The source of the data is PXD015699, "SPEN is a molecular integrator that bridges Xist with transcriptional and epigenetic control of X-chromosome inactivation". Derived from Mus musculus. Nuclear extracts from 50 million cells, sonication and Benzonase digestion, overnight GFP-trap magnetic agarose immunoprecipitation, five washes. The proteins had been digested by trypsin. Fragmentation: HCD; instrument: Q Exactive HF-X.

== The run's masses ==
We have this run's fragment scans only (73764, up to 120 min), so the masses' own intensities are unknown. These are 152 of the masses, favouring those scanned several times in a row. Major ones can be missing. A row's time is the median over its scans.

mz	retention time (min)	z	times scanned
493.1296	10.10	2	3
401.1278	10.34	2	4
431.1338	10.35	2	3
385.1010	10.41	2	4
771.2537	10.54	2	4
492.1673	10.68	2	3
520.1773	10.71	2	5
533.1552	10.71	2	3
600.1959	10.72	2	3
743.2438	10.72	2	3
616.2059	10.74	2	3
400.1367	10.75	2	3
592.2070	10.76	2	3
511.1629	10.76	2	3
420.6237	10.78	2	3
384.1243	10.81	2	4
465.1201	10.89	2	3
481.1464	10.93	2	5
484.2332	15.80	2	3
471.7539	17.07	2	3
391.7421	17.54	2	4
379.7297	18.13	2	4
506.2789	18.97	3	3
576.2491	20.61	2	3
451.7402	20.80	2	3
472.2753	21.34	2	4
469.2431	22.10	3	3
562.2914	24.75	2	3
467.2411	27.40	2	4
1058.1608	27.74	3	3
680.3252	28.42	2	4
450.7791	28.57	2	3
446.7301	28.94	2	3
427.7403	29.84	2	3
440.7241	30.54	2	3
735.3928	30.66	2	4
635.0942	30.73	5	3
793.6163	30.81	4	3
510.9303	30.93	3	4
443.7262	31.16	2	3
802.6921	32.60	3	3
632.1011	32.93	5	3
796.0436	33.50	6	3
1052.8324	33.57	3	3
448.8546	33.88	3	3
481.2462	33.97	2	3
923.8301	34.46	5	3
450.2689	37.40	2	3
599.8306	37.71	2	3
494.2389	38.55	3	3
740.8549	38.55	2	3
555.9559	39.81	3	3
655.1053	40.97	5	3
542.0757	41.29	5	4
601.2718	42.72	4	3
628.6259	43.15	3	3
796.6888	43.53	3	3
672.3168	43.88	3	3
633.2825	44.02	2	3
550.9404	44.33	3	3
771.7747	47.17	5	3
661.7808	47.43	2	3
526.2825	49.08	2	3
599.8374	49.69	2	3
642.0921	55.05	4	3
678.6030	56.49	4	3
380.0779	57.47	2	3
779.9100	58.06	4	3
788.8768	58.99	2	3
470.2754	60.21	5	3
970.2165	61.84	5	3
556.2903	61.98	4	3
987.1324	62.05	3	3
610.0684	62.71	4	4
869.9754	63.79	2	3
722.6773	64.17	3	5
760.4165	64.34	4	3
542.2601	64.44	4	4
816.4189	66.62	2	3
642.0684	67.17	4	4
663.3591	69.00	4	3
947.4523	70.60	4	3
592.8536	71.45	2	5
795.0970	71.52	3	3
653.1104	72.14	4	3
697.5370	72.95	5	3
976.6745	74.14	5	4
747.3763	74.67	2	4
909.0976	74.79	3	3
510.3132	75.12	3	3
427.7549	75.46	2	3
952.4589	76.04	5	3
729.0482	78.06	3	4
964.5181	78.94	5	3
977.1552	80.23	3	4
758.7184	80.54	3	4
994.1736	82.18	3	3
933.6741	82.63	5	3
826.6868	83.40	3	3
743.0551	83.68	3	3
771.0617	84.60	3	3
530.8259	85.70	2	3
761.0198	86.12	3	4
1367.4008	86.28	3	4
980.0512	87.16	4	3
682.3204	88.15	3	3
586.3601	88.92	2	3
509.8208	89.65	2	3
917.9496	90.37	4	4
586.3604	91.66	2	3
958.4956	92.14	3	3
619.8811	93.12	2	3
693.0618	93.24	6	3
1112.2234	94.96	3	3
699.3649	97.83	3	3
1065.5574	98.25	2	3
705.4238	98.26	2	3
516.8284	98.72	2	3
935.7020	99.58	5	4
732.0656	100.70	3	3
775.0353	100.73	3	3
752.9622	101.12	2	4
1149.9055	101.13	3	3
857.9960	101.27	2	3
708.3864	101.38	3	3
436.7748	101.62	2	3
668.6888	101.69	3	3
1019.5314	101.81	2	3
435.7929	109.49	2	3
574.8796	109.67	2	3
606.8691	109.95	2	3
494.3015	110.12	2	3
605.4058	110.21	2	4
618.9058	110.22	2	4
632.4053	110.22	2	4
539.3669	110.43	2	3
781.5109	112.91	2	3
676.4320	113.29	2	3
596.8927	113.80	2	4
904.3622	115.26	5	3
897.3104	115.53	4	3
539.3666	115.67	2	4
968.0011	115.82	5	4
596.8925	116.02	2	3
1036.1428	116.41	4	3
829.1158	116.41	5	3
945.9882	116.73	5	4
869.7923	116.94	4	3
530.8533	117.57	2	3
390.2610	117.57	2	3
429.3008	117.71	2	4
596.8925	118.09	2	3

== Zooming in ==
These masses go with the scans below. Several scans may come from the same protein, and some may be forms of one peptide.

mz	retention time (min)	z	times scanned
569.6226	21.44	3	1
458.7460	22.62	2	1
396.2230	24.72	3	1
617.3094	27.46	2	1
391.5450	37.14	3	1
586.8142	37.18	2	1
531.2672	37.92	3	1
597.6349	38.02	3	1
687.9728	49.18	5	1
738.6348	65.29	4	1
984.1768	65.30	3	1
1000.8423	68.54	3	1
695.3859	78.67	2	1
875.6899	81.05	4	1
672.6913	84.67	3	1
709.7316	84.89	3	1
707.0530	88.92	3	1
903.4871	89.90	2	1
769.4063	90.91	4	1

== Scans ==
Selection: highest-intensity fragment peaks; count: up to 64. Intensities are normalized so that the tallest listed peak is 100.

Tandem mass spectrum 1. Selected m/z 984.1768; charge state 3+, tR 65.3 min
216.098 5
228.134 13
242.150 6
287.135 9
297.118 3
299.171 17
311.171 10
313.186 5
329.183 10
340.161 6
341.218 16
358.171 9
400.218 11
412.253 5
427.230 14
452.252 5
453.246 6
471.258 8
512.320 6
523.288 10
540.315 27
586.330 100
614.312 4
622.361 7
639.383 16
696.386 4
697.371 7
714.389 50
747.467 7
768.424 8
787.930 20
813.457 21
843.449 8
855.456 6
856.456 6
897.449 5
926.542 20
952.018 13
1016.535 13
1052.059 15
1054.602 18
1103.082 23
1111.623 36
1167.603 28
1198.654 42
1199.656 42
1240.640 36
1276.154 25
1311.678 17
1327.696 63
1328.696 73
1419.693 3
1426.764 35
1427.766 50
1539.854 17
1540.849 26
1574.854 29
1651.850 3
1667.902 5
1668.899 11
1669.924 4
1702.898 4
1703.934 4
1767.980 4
Peak assignments:
mz,ion
1574.854,y14
787.930,y14 2+
1702.898,y15 +Q
952.018,y17 2+ +SL
1016.535,y18 2+ +E
1052.059,y19 2+ +A
1240.640,y22 2+ +FET
1276.154,y23 2+ +A
1311.678,y24 2+ +A
329.183,b3 +LSQ
400.218,b4 +A
471.258,b5 +A
622.361,y11-H2O 2+
843.449,y15-NH3 2+
311.171,b3-H2O
453.246,b5-H2O
287.135,internal SQA
358.171,internal SQAA
Likeliest peptide: LSQAAFETAESLQPTDVGKETPFSLKR (fairly high)

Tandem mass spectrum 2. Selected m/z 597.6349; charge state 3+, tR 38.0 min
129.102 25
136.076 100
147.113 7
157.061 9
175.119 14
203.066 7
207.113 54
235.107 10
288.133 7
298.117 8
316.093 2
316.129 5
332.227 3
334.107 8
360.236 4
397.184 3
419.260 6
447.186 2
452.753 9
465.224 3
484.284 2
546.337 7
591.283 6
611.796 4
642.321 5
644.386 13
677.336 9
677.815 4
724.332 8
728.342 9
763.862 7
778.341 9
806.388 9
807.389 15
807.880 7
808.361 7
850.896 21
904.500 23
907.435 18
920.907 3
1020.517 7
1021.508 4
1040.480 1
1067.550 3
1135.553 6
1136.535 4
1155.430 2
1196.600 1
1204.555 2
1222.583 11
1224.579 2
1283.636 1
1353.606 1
Peak assignments:
mz,ion
147.113,y1 +K
644.386,y5
904.500,y7 +PY
452.753,y7 2+
1196.600,y9 +EY
1283.636,y10 +S
642.321,y10 2+
724.332,b6
129.102,y1-H2O
136.076,Y immonium
Likeliest peptide: KMTFSEYPYNNLRK (fairly high)
Likely co-fragmented peptide: AYSDMSDLTEEESGKK, charge 3, m/z 597.26; its peaks: b2 235.107, y3 332.227, y4 419.260, y7 806.388, y8 907.435, y9 1020.517, y10 1135.553, y11 1222.583

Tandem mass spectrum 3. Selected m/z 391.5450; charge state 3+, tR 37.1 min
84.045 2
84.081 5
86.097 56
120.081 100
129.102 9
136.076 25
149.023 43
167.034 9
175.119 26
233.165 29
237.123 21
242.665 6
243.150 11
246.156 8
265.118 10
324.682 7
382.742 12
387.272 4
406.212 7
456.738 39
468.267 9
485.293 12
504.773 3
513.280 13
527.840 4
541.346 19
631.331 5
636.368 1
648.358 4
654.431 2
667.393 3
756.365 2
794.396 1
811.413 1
Peak assignments:
mz,ion
175.119,y1 +R
485.293,y4 +PGR
243.150,y4 2+
648.358,y5 +Y
324.682,y5 2+
811.413,y6 +Y
406.212,y6 2+
456.738,y7 2+ +T
513.280,y8 2+ +L
468.267,y4-NH3
631.331,y5-NH3
794.396,y6-NH3
233.165,a2
237.123,internal TY-CO
265.118,internal TY
86.097,L/I immonium
120.081,F immonium
136.076,Y immonium
Likeliest peptide: FLTYYPGRR (high)

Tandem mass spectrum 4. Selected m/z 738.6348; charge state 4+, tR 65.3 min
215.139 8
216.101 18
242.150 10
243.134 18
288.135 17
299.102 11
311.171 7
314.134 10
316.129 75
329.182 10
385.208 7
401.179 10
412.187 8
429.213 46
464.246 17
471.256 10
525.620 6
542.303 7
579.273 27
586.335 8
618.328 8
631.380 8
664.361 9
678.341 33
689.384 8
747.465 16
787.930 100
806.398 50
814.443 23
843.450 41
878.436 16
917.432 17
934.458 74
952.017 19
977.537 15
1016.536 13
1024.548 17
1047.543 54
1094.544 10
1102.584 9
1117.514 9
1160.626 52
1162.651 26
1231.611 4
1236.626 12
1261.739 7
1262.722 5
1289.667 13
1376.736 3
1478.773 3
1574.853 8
Peak assignments:
mz,ion
747.465,y6
977.537,y8 +ET
1162.651,y10 +GK
1261.739,y11 +V
1376.736,y12 +D
1574.853,y14 +PT
787.930,y14 2+
525.620,y14 3+
952.017,y17 2+ +SLQ
1016.536,y18 2+ +E
1102.584,y20 2+ +TA
329.182,b3 +LSQ
471.256,b5 +AA
618.328,b6 +F
843.450,y15-NH3 2+
1231.611,y22-H2O 2+
311.171,b3-H2O
1117.514,b11-H2O
314.134,internal PTD
Likeliest peptide: LSQAAFETAESLQPTDVGKETPFSLKR picked at isotope +1 (fairly high)

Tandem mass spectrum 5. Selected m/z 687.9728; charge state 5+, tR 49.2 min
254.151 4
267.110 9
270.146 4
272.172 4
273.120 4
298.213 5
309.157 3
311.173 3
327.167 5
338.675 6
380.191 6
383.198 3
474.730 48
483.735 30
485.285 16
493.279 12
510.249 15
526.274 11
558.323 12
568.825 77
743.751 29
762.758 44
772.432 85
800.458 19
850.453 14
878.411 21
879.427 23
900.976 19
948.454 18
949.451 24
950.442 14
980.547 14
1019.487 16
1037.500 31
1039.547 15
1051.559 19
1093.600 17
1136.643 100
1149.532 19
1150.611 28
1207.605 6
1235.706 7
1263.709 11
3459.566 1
Peak assignments:
mz,ion
1136.643,y10
568.825,y10 2+
1235.706,y11 +V
980.547,y18 2+
743.751,y21 3+ +PAT
762.758,y22 3+ +G
800.458,y23 3+ +L
267.110,b2 +HE
380.191,b3 +L
493.279,b4 +L
383.198,b8 2+
879.427,b9 +N
483.735,b10 2+ +S
1037.500,b11 +A
1207.605,b13 +LG
1150.611,b24 2+
338.675,b7-H2O 2+
948.454,b10-H2O
949.451,b10-NH3
474.730,b10-H2O 2+
1019.487,b11-H2O
510.249,b11-H2O 2+
270.146,internal PAT
273.120,internal ANS
327.167,internal GPAT
Likeliest peptide: HELLGSGANSALGPATPSREALAVPEVERPPGKK (fairly high)

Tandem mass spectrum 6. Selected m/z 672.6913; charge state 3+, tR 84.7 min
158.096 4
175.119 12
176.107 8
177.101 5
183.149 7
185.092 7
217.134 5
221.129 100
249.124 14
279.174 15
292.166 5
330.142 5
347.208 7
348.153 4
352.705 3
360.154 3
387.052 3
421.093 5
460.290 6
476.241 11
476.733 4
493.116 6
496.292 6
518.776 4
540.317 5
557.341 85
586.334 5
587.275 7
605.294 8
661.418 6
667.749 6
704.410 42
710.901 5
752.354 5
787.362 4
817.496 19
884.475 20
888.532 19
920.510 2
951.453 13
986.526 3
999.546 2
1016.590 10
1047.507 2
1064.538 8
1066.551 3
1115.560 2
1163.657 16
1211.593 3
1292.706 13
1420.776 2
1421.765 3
Peak assignments:
mz,ion
175.119,y1 +R
347.208,y3 +TA
460.290,y4 +L
557.341,y5 +P
279.174,y5 2+
704.410,y6 +F
352.705,y6 2+
817.496,y7 +L
888.532,y8 +A
1016.590,y9 +Q
1163.657,y10 +F
1292.706,y11 +E
710.901,y12 2+ +K
884.475,y15 2+ +PSY
249.124,b2 +TF
540.317,y5-NH3
221.129,a2
185.092,internal PS
292.166,internal YK
605.294,internal PSYKE
Likeliest peptide: TFPSYKEFQALFPLTAR (high)

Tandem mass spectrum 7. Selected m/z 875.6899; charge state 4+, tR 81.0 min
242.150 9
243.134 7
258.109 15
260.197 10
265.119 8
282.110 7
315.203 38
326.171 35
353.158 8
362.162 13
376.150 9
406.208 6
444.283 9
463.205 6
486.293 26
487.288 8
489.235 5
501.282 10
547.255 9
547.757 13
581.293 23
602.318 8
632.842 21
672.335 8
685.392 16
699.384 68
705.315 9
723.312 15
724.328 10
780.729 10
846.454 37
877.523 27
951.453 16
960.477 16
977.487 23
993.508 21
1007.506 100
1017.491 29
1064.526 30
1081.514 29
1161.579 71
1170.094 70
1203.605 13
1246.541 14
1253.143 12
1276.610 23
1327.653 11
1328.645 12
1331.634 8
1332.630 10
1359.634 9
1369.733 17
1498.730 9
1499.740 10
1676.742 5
Peak assignments:
mz,ion
315.203,y3 +PAK
501.282,y4 +W
699.384,y6 +PT
846.454,y7 +F
977.487,y8 +M
1064.526,y9 +S
1161.579,y10 +P
581.293,y10 2+
1276.610,y11 +D
1007.506,b17 2+
1170.094,b20 2+ +PID
1327.653,b23 2+ +PSM
326.171,internal PID
463.205,internal PSMF
Likeliest peptide: INAEDGLKHEYFRETPLPIDPSMFPTWPAK (fairly high)

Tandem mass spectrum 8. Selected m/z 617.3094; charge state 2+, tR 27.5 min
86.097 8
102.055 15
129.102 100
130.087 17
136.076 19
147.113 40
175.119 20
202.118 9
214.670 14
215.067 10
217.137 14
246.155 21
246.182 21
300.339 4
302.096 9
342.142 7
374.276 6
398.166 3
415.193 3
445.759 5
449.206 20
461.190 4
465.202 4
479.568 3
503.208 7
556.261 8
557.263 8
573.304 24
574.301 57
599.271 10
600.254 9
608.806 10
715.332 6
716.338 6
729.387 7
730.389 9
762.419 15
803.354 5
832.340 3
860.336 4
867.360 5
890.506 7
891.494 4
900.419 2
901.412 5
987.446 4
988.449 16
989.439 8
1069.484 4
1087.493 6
Peak assignments:
mz,ion
147.113,y1 +K
246.182,y2 +V
374.276,y3 +K
762.419,y6 +DSW
890.506,y7 +K
445.759,y7 2+
215.067,b2 +(ac)-GD
860.336,b7
988.449,b8 +K
1087.493,b9 +V
129.102,y1-H2O
130.087,y1-NH3
1069.484,b9-H2O
608.806,prec-NH3 2+
102.055,E immonium
Likeliest peptide: (ac)-GDEKDSWKVK (high)

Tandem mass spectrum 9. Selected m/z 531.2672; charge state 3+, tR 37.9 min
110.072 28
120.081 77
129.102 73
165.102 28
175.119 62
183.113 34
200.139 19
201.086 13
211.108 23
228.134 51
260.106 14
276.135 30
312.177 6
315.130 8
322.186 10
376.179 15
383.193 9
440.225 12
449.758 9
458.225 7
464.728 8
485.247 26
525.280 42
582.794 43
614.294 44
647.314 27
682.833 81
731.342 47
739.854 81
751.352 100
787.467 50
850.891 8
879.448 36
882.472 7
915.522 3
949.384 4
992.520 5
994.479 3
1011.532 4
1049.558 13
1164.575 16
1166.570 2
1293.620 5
Peak assignments:
mz,ion
175.119,y1 +R
322.186,y2 +F
485.247,y3 +Y
614.294,y4 +E
751.352,y5 +H
376.179,y5 2+
879.448,y6 +K
440.225,y6 2+
1049.558,y8 +GL
525.280,y8 2+
1164.575,y9 +D
582.794,y9 2+
1293.620,y10 +E
647.314,y10 2+
682.833,y11 2+ +A
739.854,y12 2+ +N
228.134,b2 +IN
731.342,y12-NH3 2+
211.108,b2-NH3
200.139,a2
201.086,internal AE
315.130,internal NAE
110.072,H immonium
120.081,F immonium
Likeliest peptide: INAEDGLKHEYFR (high)

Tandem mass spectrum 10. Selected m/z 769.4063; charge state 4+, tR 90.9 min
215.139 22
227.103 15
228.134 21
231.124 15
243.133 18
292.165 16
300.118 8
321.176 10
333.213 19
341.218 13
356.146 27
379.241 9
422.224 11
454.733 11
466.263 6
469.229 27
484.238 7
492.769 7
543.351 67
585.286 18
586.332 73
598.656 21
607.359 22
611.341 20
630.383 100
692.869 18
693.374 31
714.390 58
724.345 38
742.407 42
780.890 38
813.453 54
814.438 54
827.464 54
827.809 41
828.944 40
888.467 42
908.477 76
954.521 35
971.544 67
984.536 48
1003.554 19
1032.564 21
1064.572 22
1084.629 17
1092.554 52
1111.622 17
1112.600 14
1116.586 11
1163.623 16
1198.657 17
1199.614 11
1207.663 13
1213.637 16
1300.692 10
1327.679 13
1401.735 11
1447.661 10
Peak assignments:
mz,ion
333.213,y3 +SVK
543.351,y5 +PL
630.383,y6 +S
971.544,y9 +NNL
1084.629,y10 +I
1300.692,y12 +SE
1401.735,y13 +T
379.241,b3 +KHL
607.359,b5 +EV
908.477,b7 +WD
454.733,b7 2+
1092.554,b9 +PS
1447.661,b12 +PEE
724.345,b12 2+
780.890,b13 2+ +I
215.139,y4-NH3 2+
954.521,y9-NH3
692.869,y13-NH3 2+
300.118,internal DPS
356.146,internal PEE
469.229,internal PEEI
Likeliest peptide: KHLEVWDPSPEEIITSEINNLSPLSVK (high)

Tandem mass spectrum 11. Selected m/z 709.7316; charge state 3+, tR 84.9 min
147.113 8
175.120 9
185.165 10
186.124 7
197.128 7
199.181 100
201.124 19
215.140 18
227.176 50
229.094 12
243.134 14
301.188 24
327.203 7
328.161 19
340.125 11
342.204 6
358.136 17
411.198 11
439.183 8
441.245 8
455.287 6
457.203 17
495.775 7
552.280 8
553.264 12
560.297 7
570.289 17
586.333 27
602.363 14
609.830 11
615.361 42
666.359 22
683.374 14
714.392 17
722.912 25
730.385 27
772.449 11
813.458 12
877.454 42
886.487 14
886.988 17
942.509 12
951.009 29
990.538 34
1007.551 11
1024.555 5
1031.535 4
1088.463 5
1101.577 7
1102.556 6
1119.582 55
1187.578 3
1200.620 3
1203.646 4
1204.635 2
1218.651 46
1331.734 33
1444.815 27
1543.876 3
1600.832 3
Peak assignments:
mz,ion
147.113,y1 +K
301.188,y3 +PG
615.361,y6 +SRA
730.385,y7 +D
877.454,y8 +F
990.538,y9 +L
495.775,y9 2+
1119.582,y10 +E
560.297,y10 2+
1218.651,y11 +V
609.830,y11 2+
1331.734,y12 +L
1444.815,y13 +L
722.912,y13 2+
1543.876,y14 +V
772.449,y14 2+
886.487,y16 2+ +NN
951.009,y17 2+ +E
1007.551,y18 2+ +L
227.176,b2 +IL
683.374,b6
186.124,y2-H2O
1101.577,y10-H2O
1102.556,y10-NH3
714.392,y13-NH3 2+
942.509,y17-NH3 2+
199.181,a2
215.140,internal LE-CO
229.094,internal NN
243.134,internal LE
327.203,internal NVL
328.161,internal NNV
340.125,internal ENN-H2O
342.204,internal LVE
358.136,internal ENN
441.245,internal NNVL
455.287,internal LLVE
457.203,internal ENNV
886.988,y16 2+ isotope
Likeliest peptide: ILENNVLLVELFDSRAPGK (high)

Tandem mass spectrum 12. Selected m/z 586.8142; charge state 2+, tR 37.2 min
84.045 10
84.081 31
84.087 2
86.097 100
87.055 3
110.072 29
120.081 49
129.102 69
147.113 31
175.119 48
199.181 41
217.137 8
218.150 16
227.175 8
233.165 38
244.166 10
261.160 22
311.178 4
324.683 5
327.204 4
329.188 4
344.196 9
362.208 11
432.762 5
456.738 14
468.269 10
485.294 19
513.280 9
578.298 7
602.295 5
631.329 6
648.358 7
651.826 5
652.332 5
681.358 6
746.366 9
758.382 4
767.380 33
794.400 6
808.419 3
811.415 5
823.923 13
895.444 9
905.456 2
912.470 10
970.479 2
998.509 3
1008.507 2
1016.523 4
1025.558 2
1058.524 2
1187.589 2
The same neutral mass as scan 3, at another charge and at about the same time. Recurring here: that scan's y1, y4, y5, y5 2+, y6, y7 2+ and y8 2+.
Peak assignments:
mz,ion
175.119,y1 +R
485.294,y4 +PGR
648.358,y5 +Y
324.683,y5 2+
811.415,y6 +Y
912.470,y7 +T
456.738,y7 2+
1025.558,y8 +L
513.280,y8 2+
261.160,b2 +FL
362.208,b3 +T
998.509,b8
468.269,y4-NH3
631.329,y5-NH3
794.400,y6-NH3
895.444,y7-NH3
344.196,b3-H2O
767.380,b6-H2O
233.165,a2
578.298,prec-NH3 2+
86.097,L/I immonium
120.081,F immonium
Likeliest peptide: FLTYYPGRR (high)

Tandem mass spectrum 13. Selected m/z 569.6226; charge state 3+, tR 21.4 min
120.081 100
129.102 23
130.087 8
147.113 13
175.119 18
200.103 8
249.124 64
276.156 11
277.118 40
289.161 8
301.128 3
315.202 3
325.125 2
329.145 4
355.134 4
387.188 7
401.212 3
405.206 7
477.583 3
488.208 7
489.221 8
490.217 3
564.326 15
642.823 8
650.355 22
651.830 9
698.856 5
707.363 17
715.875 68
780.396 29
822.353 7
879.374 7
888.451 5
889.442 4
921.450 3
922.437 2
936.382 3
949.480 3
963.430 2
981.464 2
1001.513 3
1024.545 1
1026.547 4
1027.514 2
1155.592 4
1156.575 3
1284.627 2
Peak assignments:
mz,ion
147.113,y1 +K
276.156,y2 +E
564.326,y9 2+
650.355,y11 2+ +GD
715.875,y12 2+ +M
477.583,y12 3+
780.396,y13 2+ +E
277.118,b2 +FE
651.830,b11 2+
129.102,y1-H2O
130.087,y1-NH3
387.188,y3-H2O
249.124,a2
120.081,F immonium
Likeliest peptide: FEMGDNRKPVKEEK (high)

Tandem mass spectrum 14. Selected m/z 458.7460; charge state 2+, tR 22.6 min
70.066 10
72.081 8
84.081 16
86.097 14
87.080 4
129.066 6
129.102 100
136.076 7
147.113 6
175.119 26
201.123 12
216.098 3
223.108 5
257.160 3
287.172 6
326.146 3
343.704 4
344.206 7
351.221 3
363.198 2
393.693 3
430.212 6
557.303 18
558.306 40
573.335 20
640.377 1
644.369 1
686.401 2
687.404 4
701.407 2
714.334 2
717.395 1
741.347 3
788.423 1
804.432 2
Peak assignments:
mz,ion
175.119,y1 +R
363.198,y3 +TS
573.335,y5 +PL
287.172,y5 2+
644.369,y6 +A
788.423,y8 +SG
129.066,b2 +AG
216.098,b3 +S
326.146,b5-H2O
70.066,P immonium
86.097,L/I immonium
Likeliest peptide: AGSGAPLTSR (high)

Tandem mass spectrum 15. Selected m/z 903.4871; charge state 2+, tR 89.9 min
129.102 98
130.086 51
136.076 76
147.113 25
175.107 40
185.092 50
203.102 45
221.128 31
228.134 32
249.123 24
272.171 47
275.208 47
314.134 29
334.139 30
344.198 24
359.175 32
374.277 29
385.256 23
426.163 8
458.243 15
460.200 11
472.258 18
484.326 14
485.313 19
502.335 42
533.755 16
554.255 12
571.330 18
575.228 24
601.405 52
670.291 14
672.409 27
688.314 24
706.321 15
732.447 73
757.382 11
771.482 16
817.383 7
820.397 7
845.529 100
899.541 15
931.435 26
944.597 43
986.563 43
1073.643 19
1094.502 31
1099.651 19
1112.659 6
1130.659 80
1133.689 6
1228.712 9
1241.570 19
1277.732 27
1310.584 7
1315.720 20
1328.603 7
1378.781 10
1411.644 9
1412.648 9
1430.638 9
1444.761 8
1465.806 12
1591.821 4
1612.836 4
Peak assignments:
mz,ion
272.171,y2 +PR
385.256,y3 +I
672.409,y6 +SSI
771.482,y7 +V
899.541,y8 +Q
986.563,y9 +S
1099.651,y10 +L
1228.712,y11 +E
1315.720,y12 +S
1444.761,y13 +E
1591.821,y14 +F
820.397,b7
344.198,b3-H2O
Likeliest peptide: LTFESELSQVSSIIPR (high)
Likely co-fragmented peptide: TTEQDLKDYFSTFGEVLMVQVKK, charge 3, m/z 902.80; its peaks: y1 147.113, b2 203.102, y2 275.208, y3 374.277, b4 460.200, y4 502.335, b5 575.228, y5 601.405, b6 688.314, y6 732.447, y7 845.529, b8 931.435, y8 944.597, y9 1073.643, b9 1094.502, y10 1130.659, b10 1241.570, y11 1277.732, b11 1328.603, y12 1378.781, y13 1465.806

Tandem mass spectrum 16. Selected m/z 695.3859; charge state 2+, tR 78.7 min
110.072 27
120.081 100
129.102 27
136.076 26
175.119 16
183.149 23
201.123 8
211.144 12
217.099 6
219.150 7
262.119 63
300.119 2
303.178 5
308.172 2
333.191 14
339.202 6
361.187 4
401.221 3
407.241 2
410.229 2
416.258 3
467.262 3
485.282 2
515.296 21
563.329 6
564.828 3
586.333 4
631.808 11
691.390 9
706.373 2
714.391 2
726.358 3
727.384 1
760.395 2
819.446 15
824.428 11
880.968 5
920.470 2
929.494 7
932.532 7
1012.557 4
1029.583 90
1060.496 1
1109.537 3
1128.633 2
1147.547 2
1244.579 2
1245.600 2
Peak assignments:
mz,ion
175.119,y1 +R
303.178,y2 +Q
416.258,y3 +L
563.329,y4 +F
691.390,y5 +Q
819.446,y6 +Q
410.229,y6 2+
932.532,y7 +L
1029.583,y8 +P
515.296,y8 2+
564.828,y9 2+ +V
262.119,b3 +GGF
361.187,b4 +V
1012.557,y8-NH3
333.191,a4
183.149,internal PL-CO
211.144,internal PL
339.202,internal PLQ
467.262,internal PLQQ
120.081,F immonium
Likeliest peptide: GGFVPLQQFLQR (high)

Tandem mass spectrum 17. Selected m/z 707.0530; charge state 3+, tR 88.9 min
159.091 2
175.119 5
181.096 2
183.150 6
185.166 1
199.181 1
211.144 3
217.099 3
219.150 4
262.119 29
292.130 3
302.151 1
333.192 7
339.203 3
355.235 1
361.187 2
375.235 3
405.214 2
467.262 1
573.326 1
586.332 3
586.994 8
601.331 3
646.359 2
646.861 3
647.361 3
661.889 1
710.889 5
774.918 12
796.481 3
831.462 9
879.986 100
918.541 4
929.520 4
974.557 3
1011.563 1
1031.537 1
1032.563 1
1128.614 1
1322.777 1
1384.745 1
Relative to scan 16, the neutral mass is about 729.38 Da heavier. Shared peaks include that scan's b3, b4 and y1. Moved by the same mass, divided by the ion's charge: scan 16's y2 to 1032.563 (y8 here), y6 2+ to 774.918 (y12 2+ here), y8 2+ to 879.986 (y14 2+ here).
Peak assignments:
mz,ion
175.119,y1 +R
375.235,y3 +IS
601.331,y5 +PE
1032.563,y8 +QRF
573.326,y9 2+ +L
646.861,y10 2+ +F
710.889,y11 2+ +Q
774.918,y12 2+ +Q
831.462,y13 2+ +L
879.986,y14 2+ +P
262.119,b3 +GGF
361.187,b4 +V
1128.614,y9-NH3
333.192,a4
183.150,internal PL-CO
211.144,internal PL
339.203,internal PLQ
467.262,internal PLQQ
647.361,y10 2+ isotope
Likeliest peptide: GGFVPLQQFLQRFPEISR (high)

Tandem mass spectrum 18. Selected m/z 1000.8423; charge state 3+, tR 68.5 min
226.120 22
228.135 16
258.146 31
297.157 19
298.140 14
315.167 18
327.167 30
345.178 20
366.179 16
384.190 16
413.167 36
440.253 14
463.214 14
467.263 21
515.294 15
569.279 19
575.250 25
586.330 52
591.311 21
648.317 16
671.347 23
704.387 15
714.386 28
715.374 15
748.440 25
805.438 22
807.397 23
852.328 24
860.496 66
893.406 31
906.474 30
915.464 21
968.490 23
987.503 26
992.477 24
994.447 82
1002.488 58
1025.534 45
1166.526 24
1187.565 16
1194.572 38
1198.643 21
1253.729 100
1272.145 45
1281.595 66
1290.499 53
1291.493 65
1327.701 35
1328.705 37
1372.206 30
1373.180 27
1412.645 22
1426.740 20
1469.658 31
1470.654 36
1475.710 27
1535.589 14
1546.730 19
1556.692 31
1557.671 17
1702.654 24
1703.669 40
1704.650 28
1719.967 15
Peak assignments:
mz,ion
463.214,y4
591.311,y5 +K
704.387,y6 +L
805.438,y7 +T
968.490,y8 +Y
1025.534,y9 +G
1475.710,y13
1546.730,y14 +A
987.503,y18 2+
1272.145,y23 2+
1372.206,y25 2+ +SI
258.146,b3 +SAV
345.178,b4 +S
671.347,b13 2+
327.167,b4-H2O
440.253,b5-H2O
Likeliest peptide: SAVSINDQLVKEGLASYEAGYTLKDNSK (fairly high)
Likely co-fragmented peptide: LGGSMSGMSTVTGGMGMGLDR, charge 2, m/z 1001.45; its peaks: b3 228.135, b4 315.167, y6 648.317, y10 994.447, b13 1166.526, y13 1281.595, y14 1412.645, y15 1469.658, y16 1556.692

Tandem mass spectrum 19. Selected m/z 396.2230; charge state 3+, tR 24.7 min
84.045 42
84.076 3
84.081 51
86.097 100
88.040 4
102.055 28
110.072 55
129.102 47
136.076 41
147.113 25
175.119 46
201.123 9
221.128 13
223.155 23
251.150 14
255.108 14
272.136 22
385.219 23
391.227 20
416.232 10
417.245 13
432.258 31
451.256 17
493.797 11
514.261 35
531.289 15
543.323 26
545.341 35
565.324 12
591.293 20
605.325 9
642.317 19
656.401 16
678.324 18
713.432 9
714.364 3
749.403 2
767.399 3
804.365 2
Peak assignments:
mz,ion
147.113,y1 +K
432.258,y3 +ER
545.341,y4 +L
272.136,b2 +DR
385.219,b3 +L
514.261,b4 +E
642.317,b5 +Q
129.102,y1-H2O
255.108,b2-NH3
88.040,a1
84.045,E-H2O immonium
84.081,K-NH3 immonium
86.097,L/I immonium
102.055,E immonium
Likeliest peptide: DRLEQLERK (high)

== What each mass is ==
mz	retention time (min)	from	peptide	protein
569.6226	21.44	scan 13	FEMGDNRKPVKEEK	Cdk11b
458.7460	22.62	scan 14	AGSGAPLTSR	Vrtn
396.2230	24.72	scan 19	DRLEQLERK	Cdk11b
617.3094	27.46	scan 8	(ac)-GDEKDSWKVK	Cdk11b
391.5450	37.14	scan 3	FLTYYPGRR	Cdk11b
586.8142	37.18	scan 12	FLTYYPGRR	Cdk11b
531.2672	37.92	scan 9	INAEDGLKHEYFR	Cdk11b
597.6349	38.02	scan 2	KMTFSEYPYNNLRK	Cdk11b
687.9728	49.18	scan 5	HELLGSGANSALGPATPSREALAVPEVERPPGKK	Vrtn
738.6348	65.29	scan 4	LSQAAFETAESLQPTDVGKETPFSLKR picked at isotope +1	Vrtn
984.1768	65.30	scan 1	LSQAAFETAESLQPTDVGKETPFSLKR	Vrtn
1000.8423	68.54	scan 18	SAVSINDQLVKEGLASYEAGYTLKDNSK	Rnf17
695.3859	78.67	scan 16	GGFVPLQQFLQR	Vrtn
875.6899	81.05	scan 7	INAEDGLKHEYFRETPLPIDPSMFPTWPAK	Cdk11b
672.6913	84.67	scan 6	TFPSYKEFQALFPLTAR	Vrtn
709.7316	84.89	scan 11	ILENNVLLVELFDSRAPGK	Rnf17
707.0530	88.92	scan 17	GGFVPLQQFLQRFPEISR	Vrtn
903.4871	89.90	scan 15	LTFESELSQVSSIIPR	Rnf17
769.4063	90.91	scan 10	KHLEVWDPSPEEIITSEINNLSPLSVK	Rnf17

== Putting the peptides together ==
- Scans 1, 4, 5, 6, 14, 16 and 17: 6 peptides of Vertnin (Vrtn, Q3SYK4). These scans cover residues 327-344, 352-385, 458-484, 494-503 and 705-721 of its 740 residues.
- Scans 2, 3, 7, 8, 9, 12, 13 and 19: 7 peptides of Cyclin-dependent kinase 11B (Cdk11b, P24788). These scans cover residues 2-11, 166-174, 243-256, 662-675 and 692-730 of its 784 residues.
- Scans 10, 11, 15 and 18: 4 peptides of RING finger protein 17 (Rnf17, Q99MV7). These scans cover residues 263-278 and 853-926 of its 1640 residues.